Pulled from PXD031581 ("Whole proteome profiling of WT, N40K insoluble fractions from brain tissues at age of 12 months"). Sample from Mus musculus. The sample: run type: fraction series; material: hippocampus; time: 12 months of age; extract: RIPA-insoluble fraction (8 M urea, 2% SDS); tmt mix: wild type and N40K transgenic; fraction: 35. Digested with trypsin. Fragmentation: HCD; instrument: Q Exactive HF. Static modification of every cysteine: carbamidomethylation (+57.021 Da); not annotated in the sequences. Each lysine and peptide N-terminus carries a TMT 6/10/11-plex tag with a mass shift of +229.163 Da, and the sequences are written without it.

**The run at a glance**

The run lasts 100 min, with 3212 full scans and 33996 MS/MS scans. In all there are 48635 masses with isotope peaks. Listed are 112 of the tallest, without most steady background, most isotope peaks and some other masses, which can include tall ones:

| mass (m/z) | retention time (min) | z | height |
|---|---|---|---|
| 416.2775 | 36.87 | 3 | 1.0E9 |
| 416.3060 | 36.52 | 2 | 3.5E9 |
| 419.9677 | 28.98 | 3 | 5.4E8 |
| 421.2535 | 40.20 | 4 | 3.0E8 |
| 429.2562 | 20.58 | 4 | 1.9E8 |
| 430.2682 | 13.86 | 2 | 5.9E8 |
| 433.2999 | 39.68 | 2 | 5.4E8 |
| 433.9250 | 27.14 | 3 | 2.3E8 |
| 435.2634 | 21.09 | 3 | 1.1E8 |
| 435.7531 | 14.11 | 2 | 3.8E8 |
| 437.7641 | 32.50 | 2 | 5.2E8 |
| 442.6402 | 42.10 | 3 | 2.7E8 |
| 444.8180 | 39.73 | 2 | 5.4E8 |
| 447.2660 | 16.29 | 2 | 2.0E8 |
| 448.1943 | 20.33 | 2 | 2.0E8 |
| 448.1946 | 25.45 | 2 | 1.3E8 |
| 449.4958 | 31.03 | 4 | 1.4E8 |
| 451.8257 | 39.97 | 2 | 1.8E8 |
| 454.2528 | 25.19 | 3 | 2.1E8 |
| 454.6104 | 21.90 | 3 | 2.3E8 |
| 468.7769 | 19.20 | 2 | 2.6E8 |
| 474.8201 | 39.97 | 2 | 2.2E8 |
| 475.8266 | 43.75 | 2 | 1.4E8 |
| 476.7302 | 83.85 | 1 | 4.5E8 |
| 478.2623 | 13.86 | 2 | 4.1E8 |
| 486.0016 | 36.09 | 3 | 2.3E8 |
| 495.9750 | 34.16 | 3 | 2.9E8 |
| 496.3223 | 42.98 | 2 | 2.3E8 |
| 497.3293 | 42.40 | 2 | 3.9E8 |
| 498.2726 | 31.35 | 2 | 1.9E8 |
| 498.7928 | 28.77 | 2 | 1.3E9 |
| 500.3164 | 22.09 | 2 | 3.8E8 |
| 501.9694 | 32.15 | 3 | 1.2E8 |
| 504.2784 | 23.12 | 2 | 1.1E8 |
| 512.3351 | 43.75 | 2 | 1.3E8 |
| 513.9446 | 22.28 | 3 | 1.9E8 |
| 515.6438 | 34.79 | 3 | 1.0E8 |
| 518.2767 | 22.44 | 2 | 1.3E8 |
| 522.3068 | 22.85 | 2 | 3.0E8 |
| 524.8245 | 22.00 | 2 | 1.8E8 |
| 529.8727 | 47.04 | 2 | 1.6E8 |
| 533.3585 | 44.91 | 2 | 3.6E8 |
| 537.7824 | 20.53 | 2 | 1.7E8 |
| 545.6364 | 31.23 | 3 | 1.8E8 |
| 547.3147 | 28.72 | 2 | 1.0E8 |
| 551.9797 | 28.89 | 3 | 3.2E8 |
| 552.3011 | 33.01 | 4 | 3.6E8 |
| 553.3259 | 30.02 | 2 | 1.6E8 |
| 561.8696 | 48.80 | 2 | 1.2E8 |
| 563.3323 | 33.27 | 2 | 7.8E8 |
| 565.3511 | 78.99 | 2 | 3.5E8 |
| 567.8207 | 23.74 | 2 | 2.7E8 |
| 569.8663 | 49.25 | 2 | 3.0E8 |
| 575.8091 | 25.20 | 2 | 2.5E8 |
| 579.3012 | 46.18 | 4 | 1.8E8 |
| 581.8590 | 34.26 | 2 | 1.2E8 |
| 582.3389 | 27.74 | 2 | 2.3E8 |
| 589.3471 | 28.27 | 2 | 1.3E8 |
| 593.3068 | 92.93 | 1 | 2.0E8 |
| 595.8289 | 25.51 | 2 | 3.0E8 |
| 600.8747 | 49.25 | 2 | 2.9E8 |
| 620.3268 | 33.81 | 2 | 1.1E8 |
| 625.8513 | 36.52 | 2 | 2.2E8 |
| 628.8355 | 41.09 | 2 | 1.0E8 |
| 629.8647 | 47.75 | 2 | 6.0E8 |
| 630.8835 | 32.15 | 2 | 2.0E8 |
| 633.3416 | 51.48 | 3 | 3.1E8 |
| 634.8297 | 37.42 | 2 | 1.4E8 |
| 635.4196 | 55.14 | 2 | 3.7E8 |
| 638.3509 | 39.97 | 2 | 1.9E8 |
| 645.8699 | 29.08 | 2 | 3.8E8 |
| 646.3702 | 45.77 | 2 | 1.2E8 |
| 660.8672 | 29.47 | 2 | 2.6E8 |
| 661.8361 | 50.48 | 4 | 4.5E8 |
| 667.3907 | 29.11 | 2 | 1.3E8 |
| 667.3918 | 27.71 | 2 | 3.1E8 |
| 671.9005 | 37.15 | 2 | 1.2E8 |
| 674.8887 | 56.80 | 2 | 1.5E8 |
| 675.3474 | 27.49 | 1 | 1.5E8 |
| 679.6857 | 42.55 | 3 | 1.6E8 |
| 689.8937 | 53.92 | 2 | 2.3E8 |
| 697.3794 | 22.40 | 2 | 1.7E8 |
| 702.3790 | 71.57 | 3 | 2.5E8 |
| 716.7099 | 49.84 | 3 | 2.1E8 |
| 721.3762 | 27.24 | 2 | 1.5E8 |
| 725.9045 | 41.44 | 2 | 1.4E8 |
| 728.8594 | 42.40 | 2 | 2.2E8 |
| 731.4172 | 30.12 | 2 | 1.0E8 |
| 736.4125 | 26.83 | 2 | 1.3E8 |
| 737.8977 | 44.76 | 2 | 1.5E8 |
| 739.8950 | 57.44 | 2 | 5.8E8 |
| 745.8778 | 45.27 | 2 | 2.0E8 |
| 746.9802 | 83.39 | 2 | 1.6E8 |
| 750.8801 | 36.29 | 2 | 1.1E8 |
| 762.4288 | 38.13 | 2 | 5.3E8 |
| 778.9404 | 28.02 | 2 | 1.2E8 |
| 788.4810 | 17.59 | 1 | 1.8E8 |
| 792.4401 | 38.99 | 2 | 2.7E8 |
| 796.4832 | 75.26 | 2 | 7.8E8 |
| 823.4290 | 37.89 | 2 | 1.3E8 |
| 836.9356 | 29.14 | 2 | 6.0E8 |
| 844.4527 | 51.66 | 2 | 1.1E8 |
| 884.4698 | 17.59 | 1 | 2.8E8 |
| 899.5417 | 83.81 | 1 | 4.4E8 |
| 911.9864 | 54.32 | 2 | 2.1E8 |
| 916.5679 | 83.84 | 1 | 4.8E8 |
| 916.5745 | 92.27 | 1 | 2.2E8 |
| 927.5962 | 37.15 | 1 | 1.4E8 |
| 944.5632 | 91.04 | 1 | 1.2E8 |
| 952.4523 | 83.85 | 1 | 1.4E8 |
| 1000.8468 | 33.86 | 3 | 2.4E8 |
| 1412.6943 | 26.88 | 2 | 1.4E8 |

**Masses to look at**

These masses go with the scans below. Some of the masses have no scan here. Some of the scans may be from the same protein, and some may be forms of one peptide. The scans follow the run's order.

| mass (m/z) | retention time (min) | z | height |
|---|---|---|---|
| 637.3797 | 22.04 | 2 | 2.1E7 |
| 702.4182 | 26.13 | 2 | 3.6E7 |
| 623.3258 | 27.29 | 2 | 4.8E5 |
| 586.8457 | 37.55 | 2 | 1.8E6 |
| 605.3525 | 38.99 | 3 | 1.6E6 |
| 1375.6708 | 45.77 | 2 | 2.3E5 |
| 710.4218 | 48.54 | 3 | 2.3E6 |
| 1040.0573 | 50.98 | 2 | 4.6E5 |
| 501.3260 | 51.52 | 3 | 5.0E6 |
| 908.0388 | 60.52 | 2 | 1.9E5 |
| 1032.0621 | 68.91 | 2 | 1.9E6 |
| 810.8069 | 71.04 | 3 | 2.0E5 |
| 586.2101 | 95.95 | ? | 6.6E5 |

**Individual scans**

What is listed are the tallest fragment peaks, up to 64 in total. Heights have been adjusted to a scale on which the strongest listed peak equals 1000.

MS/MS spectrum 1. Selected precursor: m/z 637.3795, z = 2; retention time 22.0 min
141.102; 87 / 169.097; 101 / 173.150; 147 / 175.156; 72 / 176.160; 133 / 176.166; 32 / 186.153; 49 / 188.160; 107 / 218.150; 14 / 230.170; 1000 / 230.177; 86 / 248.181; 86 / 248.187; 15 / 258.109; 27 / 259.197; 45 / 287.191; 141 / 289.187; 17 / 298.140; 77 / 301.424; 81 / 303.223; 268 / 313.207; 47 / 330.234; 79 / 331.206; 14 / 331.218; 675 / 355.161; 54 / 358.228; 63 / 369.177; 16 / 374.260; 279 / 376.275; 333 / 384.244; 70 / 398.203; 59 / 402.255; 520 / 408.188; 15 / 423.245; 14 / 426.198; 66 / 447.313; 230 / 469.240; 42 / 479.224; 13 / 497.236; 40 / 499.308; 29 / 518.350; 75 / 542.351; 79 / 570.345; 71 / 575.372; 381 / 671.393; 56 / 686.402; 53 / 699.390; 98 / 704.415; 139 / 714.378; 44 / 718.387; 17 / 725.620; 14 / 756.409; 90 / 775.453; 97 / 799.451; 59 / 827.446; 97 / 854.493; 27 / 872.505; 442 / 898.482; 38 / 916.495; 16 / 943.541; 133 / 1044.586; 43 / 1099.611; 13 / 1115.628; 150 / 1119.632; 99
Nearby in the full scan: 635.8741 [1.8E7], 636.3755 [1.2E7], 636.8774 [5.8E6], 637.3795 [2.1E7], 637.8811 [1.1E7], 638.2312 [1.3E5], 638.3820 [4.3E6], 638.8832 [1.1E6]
Assignment: TAPAEGAAK
ID confidence: 0.99
Ions assigned:
| m/z | ion |
|---|---|
| 141.102 | int. AP-CO |
| 169.097 | int. AP |
| 230.170 | tag ion |
| 258.109 | int. AEG |
| 298.140 | int. PAE |
| 303.223 | a1 |
| 331.218 | b1 |
| 355.161 | int. PAEG |
| 369.177 | int. APAE |
| 374.260 | a2 |
| 376.275 | y1 |
| 384.244 | b2-H2O |
| 402.255 | b2 |
| 426.198 | int. PAEGA |
| 447.313 | y2 |
| 497.236 | int. PAEGAA |
| 499.308 | b3 |
| 518.350 | y3 |
| 542.351 | a4 |
| 570.345 | b4 |
| 575.372 | y4 |
| 671.393 | a5 |
| 686.402 | y5-H2O |
| 699.390 | b5 |
| 704.415 | y5 |
| 756.409 | b6 |
| 775.453 | y6 |
| 799.451 | a7 |
| 827.446 | b7 |
| 854.493 | y7-H2O |
| 872.505 | y7 |
| 898.482 | b8 |
| 943.541 | y8 |

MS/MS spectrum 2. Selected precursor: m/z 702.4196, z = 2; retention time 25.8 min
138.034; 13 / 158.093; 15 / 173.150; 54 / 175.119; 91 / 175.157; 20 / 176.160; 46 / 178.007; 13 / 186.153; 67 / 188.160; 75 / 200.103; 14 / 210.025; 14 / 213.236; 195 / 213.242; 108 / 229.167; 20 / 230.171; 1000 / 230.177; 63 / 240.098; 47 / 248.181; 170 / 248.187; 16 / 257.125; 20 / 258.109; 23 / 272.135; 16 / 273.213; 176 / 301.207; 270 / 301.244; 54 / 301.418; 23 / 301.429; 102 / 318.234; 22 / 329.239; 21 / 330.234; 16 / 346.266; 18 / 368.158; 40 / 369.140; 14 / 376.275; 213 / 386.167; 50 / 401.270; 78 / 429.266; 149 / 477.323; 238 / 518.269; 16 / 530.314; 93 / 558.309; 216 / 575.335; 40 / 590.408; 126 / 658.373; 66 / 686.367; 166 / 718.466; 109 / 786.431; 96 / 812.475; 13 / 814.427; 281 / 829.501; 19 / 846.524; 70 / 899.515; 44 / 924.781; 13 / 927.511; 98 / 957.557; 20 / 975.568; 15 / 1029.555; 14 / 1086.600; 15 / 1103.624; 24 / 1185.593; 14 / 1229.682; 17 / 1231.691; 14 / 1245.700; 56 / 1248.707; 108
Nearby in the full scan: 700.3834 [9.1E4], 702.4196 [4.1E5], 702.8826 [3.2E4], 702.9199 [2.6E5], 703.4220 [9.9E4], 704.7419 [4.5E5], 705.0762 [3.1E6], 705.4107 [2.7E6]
Assignment: AQEQQITK
ID confidence: 0.99
Ions assigned:
| m/z | ion |
|---|---|
| 230.171 | tag ion |
| 240.098 | int. QE-H2O |
| 257.125 | int. QQ |
| 258.109 | int. QE |
| 273.213 | a1 |
| 301.207 | b1 |
| 368.158 | int. QEQ-H2O |
| 376.275 | y1 |
| 386.167 | int. QEQ |
| 401.270 | a2 |
| 429.266 | b2 |
| 477.323 | y2 |
| 530.314 | a3 |
| 558.309 | b3 |
| 590.408 | y3 |
| 658.373 | a4 |
| 686.367 | b4 |
| 718.466 | y4 |
| 786.431 | a5 |
| 814.427 | b5 |
| 829.501 | y5-NH3 |
| 846.524 | y5 |
| 899.515 | a6 |
| 927.511 | b6 |
| 957.557 | y6-H2O |
| 975.568 | y6 |
| 1086.600 | y7-NH3 |
| 1103.624 | y7 |

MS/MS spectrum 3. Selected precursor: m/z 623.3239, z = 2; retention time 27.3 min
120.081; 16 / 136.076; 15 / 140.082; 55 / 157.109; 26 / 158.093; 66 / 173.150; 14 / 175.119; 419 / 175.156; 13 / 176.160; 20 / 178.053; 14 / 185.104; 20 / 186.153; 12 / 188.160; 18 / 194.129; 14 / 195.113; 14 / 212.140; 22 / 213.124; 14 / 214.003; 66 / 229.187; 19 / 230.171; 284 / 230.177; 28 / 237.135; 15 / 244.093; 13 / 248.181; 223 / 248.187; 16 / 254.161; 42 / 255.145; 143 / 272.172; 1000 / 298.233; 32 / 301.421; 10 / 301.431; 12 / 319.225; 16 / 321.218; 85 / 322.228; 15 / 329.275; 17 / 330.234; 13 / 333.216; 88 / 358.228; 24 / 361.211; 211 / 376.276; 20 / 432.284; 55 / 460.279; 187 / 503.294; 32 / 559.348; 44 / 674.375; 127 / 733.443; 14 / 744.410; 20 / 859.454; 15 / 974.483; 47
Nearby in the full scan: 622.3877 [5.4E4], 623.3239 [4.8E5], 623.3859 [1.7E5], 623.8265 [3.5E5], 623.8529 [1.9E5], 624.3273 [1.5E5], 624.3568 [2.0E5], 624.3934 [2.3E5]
Assignment: MVVDQGDPR
ID confidence: 0.90
Ions assigned:
| m/z | ion |
|---|---|
| 157.109 | y1-H2O |
| 158.093 | y1-NH3 |
| 175.119 | y1 |
| 230.171 | tag ion |
| 244.093 | int. DQ |
| 254.161 | y2-H2O |
| 255.145 | y2-NH3 |
| 272.172 | y2 |
| 333.216 | a1 |
| 361.211 | b1 |
| 432.284 | a2 |
| 460.279 | b2 |
| 559.348 | b3 |
| 674.375 | b4 |
| 859.454 | b6 |
| 974.483 | b7 |

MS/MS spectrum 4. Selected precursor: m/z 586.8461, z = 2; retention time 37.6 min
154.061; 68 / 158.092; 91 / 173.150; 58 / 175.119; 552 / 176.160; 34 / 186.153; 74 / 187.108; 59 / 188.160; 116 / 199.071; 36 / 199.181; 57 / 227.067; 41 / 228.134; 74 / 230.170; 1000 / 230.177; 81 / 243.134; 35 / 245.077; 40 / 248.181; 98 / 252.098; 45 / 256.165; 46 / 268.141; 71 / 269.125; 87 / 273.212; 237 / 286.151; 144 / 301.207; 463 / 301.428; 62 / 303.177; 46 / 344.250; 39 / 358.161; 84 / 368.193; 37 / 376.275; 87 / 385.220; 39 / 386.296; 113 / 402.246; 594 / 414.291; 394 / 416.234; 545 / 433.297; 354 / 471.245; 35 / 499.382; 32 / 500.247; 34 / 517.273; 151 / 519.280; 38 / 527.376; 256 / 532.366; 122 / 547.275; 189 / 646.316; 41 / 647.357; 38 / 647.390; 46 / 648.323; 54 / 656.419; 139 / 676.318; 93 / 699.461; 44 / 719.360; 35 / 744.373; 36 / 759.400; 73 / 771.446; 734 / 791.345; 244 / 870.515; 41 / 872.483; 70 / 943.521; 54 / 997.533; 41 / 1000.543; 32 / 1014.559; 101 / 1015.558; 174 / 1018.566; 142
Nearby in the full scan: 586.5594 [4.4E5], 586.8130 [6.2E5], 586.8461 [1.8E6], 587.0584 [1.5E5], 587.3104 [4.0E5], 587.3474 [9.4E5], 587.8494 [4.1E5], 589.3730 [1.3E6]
Assignment: AIIEDVQR
ID confidence: 0.99
Ions assigned:
| m/z | ion |
|---|---|
| 158.092 | y1-NH3 |
| 175.119 | y1 |
| 227.067 | int. ED-H2O |
| 228.134 | int. VQ |
| 230.170 | tag ion |
| 243.134 | int. IE |
| 245.077 | int. ED |
| 273.212 | a1 |
| 286.151 | y2-NH3 |
| 301.207 | b1 |
| 303.177 | y2 |
| 358.161 | int. IED |
| 385.220 | y3-NH3 |
| 386.296 | a2 |
| 402.246 | y3 |
| 414.291 | b2 |
| 471.245 | int. IIED |
| 499.382 | a3 |
| 500.247 | y4-NH3 |
| 517.273 | y4 |
| 527.376 | b3 |
| 646.316 | y5 |
| 656.419 | b4 |
| 759.400 | y6 |
| 771.446 | b5 |
| 870.515 | b6 |
| 872.483 | y7 |

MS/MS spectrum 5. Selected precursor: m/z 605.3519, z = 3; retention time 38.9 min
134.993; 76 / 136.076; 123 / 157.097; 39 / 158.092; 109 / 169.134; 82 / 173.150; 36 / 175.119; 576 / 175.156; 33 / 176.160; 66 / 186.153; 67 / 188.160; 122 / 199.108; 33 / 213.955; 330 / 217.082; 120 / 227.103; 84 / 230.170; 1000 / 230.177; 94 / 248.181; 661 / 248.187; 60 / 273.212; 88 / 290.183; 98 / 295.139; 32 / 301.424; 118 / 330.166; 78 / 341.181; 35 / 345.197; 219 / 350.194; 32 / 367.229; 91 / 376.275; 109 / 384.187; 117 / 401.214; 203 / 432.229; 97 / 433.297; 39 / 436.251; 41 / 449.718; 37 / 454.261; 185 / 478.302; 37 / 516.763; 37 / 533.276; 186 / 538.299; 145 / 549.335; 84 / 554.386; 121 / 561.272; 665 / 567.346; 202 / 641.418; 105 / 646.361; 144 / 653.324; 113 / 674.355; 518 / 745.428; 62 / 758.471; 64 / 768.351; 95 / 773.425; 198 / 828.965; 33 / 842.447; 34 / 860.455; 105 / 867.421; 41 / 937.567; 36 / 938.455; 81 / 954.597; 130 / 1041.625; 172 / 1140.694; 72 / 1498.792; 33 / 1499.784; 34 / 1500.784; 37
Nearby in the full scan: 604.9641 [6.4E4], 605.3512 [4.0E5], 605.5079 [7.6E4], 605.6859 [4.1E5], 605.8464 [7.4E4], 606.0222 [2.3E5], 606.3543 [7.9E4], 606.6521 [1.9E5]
Assignment: N[+0.9840]SELVSPVKPER
ID confidence: 0.99
Ions assigned:
| m/z | ion |
|---|---|
| 158.092 | y1-NH3 |
| 175.119 | y1 |
| 230.170 | tag ion |
| 330.166 | int. SEL |
| 345.197 | b1 |
| 384.187 | y3-NH3 |
| 401.214 | y3 |
| 432.229 | b2 |
| 533.276 | a3 |
| 554.386 | int. PVK |
| 561.272 | b3 |
| 641.418 | int. SPVK |
| 646.361 | a4 |
| 674.355 | b4 |
| 745.428 | a5 |
| 758.471 | y4 |
| 773.425 | b5 |
| 842.447 | b6-H2O |
| 860.455 | b6 |
| 937.567 | y6-NH3 |
| 954.597 | y6 |
| 1041.625 | y7 |
| 1140.694 | y8 |

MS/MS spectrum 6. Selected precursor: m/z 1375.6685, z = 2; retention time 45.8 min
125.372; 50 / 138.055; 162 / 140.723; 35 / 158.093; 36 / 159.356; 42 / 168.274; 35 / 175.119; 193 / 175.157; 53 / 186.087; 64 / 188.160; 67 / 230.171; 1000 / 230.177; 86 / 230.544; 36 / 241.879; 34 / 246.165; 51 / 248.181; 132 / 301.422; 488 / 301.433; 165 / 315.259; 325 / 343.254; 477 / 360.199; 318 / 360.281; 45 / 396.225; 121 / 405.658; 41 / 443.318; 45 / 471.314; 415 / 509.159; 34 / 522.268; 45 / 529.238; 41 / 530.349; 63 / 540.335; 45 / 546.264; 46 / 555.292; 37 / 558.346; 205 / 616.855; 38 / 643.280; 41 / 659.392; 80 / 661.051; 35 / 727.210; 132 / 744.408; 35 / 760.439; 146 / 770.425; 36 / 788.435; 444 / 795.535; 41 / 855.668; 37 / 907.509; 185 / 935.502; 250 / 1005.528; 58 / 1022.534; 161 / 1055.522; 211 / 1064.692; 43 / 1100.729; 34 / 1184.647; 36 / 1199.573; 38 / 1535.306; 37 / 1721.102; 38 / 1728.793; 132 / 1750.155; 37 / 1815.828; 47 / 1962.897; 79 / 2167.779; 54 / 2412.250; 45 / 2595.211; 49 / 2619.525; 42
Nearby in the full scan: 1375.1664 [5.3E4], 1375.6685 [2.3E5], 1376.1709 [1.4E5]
Assignment: LQSTEFSPSGSEAGSPGLQNGEGQR picked at isotope +1
ID confidence: 0.98
Ions assigned:
| m/z | ion |
|---|---|
| 158.093 | y1-NH3 |
| 175.119 | y1 |
| 186.087 | int. GQ |
| 230.171 | tag ion |
| 315.259 | a1 |
| 343.254 | b1 |
| 360.199 | y3 |
| 396.225 | int. PGLQ |
| 443.318 | a2 |
| 471.314 | b2 |
| 529.238 | y5-NH3 |
| 530.349 | a3 |
| 540.335 | b3-H2O |
| 546.264 | y5 |
| 558.346 | b3 |
| 643.280 | y6-NH3 |
| 659.392 | b4 |
| 760.439 | a5 |
| 770.425 | b5-H2O |
| 788.435 | b5 |
| 907.509 | a6 |
| 935.502 | b6 |
| 1022.534 | b7 |
| 1055.522 | y10 |
| 1199.573 | y12 |

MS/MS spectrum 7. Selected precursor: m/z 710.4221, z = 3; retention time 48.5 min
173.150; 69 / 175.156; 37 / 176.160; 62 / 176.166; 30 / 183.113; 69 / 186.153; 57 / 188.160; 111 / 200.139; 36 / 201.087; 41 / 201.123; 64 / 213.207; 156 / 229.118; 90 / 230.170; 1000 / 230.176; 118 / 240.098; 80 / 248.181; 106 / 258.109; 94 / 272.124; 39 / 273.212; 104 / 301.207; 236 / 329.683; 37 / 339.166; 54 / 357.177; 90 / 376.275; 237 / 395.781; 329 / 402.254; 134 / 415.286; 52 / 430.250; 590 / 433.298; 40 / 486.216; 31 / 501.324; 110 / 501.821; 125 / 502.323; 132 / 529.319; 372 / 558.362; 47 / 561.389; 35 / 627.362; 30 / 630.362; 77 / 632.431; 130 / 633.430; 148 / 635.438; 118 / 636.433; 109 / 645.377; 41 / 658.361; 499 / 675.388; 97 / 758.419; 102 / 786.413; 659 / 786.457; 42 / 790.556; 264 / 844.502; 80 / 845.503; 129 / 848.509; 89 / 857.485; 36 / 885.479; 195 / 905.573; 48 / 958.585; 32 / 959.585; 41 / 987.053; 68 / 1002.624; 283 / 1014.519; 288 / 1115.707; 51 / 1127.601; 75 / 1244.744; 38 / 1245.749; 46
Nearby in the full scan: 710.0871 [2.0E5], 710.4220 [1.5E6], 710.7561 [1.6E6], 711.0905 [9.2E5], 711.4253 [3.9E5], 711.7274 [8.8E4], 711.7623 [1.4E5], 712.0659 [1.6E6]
Assignment: AEVEQVELPDGKK
ID confidence: 0.99
Ions assigned:
| m/z | ion |
|---|---|
| 201.123 | int. EV-CO |
| 229.118 | int. EV |
| 230.170 | tag ion |
| 240.098 | int. EQ-H2O |
| 258.109 | int. EQ |
| 273.212 | a1 |
| 301.207 | b1 |
| 339.166 | int. VEQ-H2O |
| 357.177 | int. VEQ |
| 376.275 | y1 |
| 395.781 | y3^2 |
| 402.254 | a2 |
| 415.286 | int. GK |
| 430.250 | b2 |
| 486.216 | int. EVEQ |
| 501.324 | a3 |
| 501.821 | y5^2 |
| 502.323 | y5^2 iso1 |
| 529.319 | b3 |
| 558.362 | y6^2 |
| 627.362 | int. PDGK |
| 630.362 | a4 |
| 658.361 | b4 |
| 758.419 | a5 |
| 786.413 | b5 |
| 790.556 | y3 |
| 885.479 | b6 |
| 905.573 | y4 |
| 1002.624 | y5 |
| 1014.519 | b7 |
| 1115.707 | y6 |
| 1127.601 | b8 |
| 1244.744 | y7 |
| 1245.749 | y7 iso1 |

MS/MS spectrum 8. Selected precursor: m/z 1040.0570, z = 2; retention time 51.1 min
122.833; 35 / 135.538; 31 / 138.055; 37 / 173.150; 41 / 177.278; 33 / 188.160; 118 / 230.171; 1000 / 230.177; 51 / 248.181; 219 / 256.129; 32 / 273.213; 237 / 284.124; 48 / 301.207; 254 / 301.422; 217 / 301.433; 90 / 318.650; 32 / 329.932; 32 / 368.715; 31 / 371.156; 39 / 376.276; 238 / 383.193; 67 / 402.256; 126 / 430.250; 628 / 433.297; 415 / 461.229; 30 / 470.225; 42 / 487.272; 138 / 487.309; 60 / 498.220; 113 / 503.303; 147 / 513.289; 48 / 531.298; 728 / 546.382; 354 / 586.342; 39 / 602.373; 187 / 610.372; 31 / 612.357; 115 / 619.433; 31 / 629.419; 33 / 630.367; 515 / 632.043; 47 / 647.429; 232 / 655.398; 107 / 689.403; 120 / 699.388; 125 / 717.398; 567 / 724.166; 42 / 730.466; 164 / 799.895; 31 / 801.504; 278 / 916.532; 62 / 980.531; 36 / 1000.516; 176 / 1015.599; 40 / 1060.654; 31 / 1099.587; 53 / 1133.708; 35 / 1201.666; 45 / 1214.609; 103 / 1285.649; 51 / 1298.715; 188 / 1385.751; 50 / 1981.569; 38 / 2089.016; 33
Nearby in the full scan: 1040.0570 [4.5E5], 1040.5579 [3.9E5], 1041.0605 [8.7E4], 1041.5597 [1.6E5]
Assignment: AETVSPGEVDAM[+15.9949]TLGK
ID confidence: 0.99
Ions assigned:
| m/z | ion |
|---|---|
| 230.171 | tag ion |
| 273.213 | a1 |
| 284.124 | int. PGE |
| 301.207 | b1 |
| 371.156 | int. SPGE |
| 376.276 | y1 |
| 383.193 | int. PGEV |
| 402.256 | a2 |
| 430.250 | b2 |
| 433.297 | y2 |
| 498.220 | int. PGEVD |
| 503.303 | a3 |
| 513.289 | b3-H2O |
| 531.298 | b3 |
| 546.382 | y3 |
| 602.373 | a4 |
| 612.357 | b4-H2O |
| 629.419 | y4-H2O |
| 630.367 | b4 |
| 647.429 | y4 |
| 689.403 | a5 |
| 699.388 | b5-H2O |
| 717.398 | b5 |
| 730.466 | y5-CH4SO |
| 801.504 | y6-CH4SO |
| 916.532 | y7-CH4SO |
| 980.531 | y7 |
| 1000.516 | b8 |
| 1015.599 | y8-CH4SO |
| 1099.587 | b9 |
| 1201.666 | y10-CH4SO |
| 1214.609 | b10 |
| 1285.649 | b11 |
| 1298.715 | y11-CH4SO |
| 1385.751 | y12-CH4SO |

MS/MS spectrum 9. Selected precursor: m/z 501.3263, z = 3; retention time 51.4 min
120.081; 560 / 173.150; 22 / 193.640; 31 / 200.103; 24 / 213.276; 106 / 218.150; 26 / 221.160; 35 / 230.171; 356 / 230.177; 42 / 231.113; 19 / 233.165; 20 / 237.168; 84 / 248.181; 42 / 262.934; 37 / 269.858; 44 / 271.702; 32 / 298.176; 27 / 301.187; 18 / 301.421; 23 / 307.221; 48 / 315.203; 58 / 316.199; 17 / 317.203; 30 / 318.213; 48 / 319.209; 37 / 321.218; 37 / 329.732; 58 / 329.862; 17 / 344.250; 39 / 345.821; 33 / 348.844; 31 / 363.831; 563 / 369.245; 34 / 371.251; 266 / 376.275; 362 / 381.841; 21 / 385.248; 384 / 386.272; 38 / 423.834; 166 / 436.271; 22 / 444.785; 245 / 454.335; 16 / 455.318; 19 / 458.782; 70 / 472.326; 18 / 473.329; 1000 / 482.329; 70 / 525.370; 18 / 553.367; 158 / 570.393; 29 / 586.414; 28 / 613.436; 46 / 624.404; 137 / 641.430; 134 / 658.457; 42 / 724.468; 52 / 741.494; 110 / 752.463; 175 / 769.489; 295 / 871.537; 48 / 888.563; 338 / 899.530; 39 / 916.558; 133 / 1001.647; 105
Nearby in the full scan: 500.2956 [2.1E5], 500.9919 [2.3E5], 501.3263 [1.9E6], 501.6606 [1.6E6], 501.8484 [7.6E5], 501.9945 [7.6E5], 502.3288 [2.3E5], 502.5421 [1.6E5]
Assignment: RLAAQFIPK
ID confidence: 0.99
Ions assigned:
| m/z | ion |
|---|---|
| 120.081 | imm F |
| 193.640 | b1^2 |
| 200.103 | int. AQ |
| 230.171 | tag ion |
| 237.168 | y2^2 |
| 321.218 | b4^2 |
| 376.275 | y1 |
| 385.248 | b5^2 |
| 386.272 | b1 |
| 455.318 | y2-H2O |
| 458.782 | b6^2 |
| 473.329 | y2 |
| 482.329 | b2-NH3 |
| 553.367 | b3-NH3 |
| 570.393 | b3 |
| 586.414 | y3 |
| 613.436 | a4 |
| 624.404 | b4-NH3 |
| 641.430 | b4 |
| 741.494 | a5 |
| 752.463 | b5-NH3 |
| 769.489 | b5 |
| 888.563 | a6 |
| 899.530 | b6-NH3 |
| 916.558 | b6 |

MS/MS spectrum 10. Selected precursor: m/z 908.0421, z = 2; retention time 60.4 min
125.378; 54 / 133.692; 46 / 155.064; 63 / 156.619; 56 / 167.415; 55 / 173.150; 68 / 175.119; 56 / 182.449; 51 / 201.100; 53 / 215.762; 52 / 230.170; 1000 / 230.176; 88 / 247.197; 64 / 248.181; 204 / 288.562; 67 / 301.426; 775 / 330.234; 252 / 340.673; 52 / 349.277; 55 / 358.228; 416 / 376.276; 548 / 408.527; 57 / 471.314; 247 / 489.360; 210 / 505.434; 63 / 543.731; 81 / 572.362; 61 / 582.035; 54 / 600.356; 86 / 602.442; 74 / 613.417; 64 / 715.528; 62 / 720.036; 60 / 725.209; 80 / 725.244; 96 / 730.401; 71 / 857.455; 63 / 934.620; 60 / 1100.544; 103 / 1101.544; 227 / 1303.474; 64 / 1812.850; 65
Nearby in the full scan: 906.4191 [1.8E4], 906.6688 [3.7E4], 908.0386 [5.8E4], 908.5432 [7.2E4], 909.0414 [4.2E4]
Assignment: QLEEQNELIIK
ID confidence: 0.90
Ions assigned:
| m/z | ion |
|---|---|
| 230.170 | tag ion |
| 330.234 | a1 |
| 358.228 | b1 |
| 376.276 | y1 |
| 471.314 | b2 |
| 489.360 | y2 |
| 572.362 | a3 |
| 600.356 | b3 |
| 602.442 | y3 |
| 715.528 | y4 |
| 857.455 | b5 |
| 1100.544 | b7 |

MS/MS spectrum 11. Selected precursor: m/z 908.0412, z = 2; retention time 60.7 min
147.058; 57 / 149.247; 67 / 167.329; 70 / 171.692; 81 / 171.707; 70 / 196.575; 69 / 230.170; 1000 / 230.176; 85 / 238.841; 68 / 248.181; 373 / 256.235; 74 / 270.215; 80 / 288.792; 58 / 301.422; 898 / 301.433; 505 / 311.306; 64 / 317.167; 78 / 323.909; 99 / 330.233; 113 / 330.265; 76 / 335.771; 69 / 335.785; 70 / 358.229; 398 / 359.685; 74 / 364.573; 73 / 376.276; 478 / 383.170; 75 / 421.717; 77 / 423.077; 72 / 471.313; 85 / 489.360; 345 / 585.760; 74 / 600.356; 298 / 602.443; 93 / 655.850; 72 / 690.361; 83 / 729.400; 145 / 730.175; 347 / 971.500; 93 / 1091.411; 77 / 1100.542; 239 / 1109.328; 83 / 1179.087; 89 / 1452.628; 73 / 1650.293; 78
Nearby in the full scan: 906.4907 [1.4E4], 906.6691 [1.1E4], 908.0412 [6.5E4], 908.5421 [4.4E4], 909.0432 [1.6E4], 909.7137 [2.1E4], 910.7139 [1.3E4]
Same precursor as scan 10 and at about the same time. Recurring here: scan 10's b1, b2, b3, b7, y1, y2 and y3.
Assignment: QLEEQNELIIK
ID confidence: 0.99
Ions assigned:
| m/z | ion |
|---|---|
| 230.170 | tag ion |
| 330.233 | a1 |
| 358.229 | b1 |
| 376.276 | y1 |
| 471.313 | b2 |
| 489.360 | y2 |
| 600.356 | b3 |
| 602.443 | y3 |
| 729.400 | b4 |
| 971.500 | b6 |
| 1100.542 | b7 |

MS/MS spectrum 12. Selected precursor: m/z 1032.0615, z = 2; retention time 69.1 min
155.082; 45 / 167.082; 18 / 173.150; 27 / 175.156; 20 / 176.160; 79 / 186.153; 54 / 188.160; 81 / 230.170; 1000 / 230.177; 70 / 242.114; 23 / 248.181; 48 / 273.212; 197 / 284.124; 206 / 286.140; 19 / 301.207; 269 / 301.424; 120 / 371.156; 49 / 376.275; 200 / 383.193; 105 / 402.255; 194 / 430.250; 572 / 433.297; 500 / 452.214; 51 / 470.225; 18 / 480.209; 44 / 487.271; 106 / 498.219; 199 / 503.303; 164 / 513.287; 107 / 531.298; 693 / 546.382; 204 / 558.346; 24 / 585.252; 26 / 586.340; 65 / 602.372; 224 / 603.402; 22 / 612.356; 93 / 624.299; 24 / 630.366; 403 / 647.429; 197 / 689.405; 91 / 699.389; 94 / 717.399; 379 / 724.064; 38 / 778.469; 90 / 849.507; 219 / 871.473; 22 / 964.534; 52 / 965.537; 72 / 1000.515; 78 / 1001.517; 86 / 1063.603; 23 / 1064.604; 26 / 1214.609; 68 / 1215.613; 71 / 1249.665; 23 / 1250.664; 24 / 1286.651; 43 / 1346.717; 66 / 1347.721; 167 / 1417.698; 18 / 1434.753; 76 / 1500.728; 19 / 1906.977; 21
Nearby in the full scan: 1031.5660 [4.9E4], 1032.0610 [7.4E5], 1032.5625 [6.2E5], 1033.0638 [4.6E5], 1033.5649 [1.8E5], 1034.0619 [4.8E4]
Compared with scan 8, the neutral mass is about 15.99 Da lighter. The peaks in common include that scan's b4, b5, b8, b10, y1, y2, y3 and y4. Shifted by that mass: that scan's y7 to 964.534.
Assignment: AETVSPGEVDAMTLGK
ID confidence: 0.99
Ions assigned:
| m/z | ion |
|---|---|
| 155.082 | int. PG |
| 230.170 | tag ion |
| 242.114 | int. SPG |
| 273.212 | a1 |
| 284.124 | int. PGE |
| 286.140 | int. GEV |
| 301.207 | b1 |
| 371.156 | int. SPGE |
| 376.275 | y1 |
| 383.193 | int. PGEV |
| 402.255 | a2 |
| 430.250 | b2 |
| 433.297 | y2 |
| 498.219 | int. PGEVD |
| 503.303 | a3 |
| 513.287 | b3-H2O |
| 531.298 | b3 |
| 546.382 | y3 |
| 602.372 | a4 |
| 612.356 | b4-H2O |
| 630.366 | b4 |
| 647.429 | y4 |
| 689.405 | a5 |
| 699.389 | b5-H2O |
| 717.399 | b5 |
| 778.469 | y5 |
| 849.507 | y6 |
| 871.473 | b7 |
| 964.534 | y7 |
| 1000.515 | b8 |
| 1001.517 | b8 iso1 |
| 1063.603 | y8 |
| 1064.604 | y8 iso1 |
| 1214.609 | b10 |
| 1215.613 | b10 iso1 |
| 1249.665 | y10 |
| 1250.664 | y10 iso1 |
| 1346.717 | y11 |

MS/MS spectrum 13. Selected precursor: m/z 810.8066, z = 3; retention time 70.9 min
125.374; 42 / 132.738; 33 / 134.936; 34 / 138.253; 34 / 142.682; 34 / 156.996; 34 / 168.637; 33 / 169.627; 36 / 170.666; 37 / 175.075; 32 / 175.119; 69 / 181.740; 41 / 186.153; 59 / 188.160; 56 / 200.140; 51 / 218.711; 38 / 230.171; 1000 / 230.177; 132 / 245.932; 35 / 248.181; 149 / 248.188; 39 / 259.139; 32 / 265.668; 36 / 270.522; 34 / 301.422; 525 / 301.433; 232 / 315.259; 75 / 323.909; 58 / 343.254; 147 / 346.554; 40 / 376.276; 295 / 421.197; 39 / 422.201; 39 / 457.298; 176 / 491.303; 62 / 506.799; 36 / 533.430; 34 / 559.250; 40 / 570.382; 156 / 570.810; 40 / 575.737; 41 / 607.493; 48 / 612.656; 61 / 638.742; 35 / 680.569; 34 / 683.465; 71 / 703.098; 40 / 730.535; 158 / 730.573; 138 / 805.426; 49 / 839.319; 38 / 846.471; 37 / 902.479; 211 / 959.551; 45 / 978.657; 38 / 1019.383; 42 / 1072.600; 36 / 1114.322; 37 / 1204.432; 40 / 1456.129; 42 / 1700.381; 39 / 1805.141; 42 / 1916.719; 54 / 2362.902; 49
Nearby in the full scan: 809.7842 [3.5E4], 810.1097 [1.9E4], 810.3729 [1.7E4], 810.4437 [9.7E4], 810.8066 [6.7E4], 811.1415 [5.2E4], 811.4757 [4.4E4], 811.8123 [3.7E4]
Assignment: LNLLTCQVKPNAEDK
ID confidence: 0.99
Ions assigned:
| m/z | ion |
|---|---|
| 230.171 | tag ion |
| 315.259 | a1 |
| 343.254 | b1 |
| 376.276 | y1 |
| 457.298 | b2 |
| 491.303 | y2 |
| 570.382 | b3 |
| 683.465 | b4 |
| 805.426 | y5 |
| 902.479 | y6 |
| 1072.600 | b7 |

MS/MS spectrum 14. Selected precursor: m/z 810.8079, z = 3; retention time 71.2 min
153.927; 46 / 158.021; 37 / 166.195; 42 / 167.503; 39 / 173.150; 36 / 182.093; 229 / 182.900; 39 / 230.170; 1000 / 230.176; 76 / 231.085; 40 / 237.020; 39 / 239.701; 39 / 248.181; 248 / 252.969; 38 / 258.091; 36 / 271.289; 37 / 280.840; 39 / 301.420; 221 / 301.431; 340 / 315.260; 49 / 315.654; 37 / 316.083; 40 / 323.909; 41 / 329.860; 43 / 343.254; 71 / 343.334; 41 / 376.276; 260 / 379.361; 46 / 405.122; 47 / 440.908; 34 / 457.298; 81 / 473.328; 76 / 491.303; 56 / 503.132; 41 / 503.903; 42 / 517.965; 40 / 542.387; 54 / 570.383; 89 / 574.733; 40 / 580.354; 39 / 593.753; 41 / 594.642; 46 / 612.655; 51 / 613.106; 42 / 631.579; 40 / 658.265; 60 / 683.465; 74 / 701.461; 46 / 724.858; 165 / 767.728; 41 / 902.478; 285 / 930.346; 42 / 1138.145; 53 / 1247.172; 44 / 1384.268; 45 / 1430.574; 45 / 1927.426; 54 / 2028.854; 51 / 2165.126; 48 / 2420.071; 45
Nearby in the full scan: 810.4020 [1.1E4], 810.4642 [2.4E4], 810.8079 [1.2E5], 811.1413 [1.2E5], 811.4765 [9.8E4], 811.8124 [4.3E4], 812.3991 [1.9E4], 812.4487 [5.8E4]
Same precursor as scan 13 and at about the same time. The peaks in common include that scan's b1, b2, b3, b4, y1, y2 and y6.
Assignment: LNLLTCQVKPNAEDK
ID confidence: 0.99
Ions assigned:
| m/z | ion |
|---|---|
| 230.170 | tag ion |
| 315.260 | a1 |
| 343.254 | b1 |
| 376.276 | y1 |
| 457.298 | b2 |
| 491.303 | y2 |
| 542.387 | a3 |
| 570.383 | b3 |
| 683.465 | b4 |
| 902.478 | y6 |

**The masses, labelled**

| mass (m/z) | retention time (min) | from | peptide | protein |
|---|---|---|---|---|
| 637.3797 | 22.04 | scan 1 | TAPAEGAAK | Gprin1 |
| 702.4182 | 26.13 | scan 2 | AQEQQITK | Kiaa1328 |
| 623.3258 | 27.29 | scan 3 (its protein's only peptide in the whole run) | MVVDQGDPR | Pak6 (rests on one peptide) |
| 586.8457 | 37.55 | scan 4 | AIIEDVQR | Asap1 |
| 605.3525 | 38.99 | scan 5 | N[+0.9840]SELVSPVKPER | Gprin1 |
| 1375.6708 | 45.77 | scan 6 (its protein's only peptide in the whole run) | LQSTEFSPSGSEAGSPGLQNGEGQR picked at isotope +1 | Dmtn (rests on one peptide) |
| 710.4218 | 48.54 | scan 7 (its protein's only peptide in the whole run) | AEVEQVELPDGKK | Rbm28 (rests on one peptide) |
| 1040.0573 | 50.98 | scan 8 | AETVSPGEVDAM[+15.9949]TLGK | Gprin1 |
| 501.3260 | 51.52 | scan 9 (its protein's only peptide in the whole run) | RLAAQFIPK | Api5 (rests on one peptide) |
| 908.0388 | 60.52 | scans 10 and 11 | QLEEQNELIIK | Kiaa1328 |
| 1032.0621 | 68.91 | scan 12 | AETVSPGEVDAMTLGK | Gprin1 |
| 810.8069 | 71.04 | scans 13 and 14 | LNLLTCQVKPNAEDK | Asap1 |
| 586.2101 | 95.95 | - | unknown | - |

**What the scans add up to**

- Scans 1, 5, 8 and 12: 3 peptides of G protein-regulated inducer of neurite outgrowth 1 (Gprin1, Q3UNH4). These scans cover residues 364-375, 491-506 and 897-905 of its 932 residues.
- Scans 2, 10 and 11: 2 peptides of Protein hinderin (Kiaa1328, Q6NZK5). These scans cover residues 135-145 and 187-194 of its 612 residues.
- Scans 4, 13 and 14: 2 peptides of Arf-GAP with SH3 domain, ANK repeat and PH domain-containing protein 1 (Asap1, Q9QWY8). These scans cover residues 383-397 and 455-462 of its 1147 residues.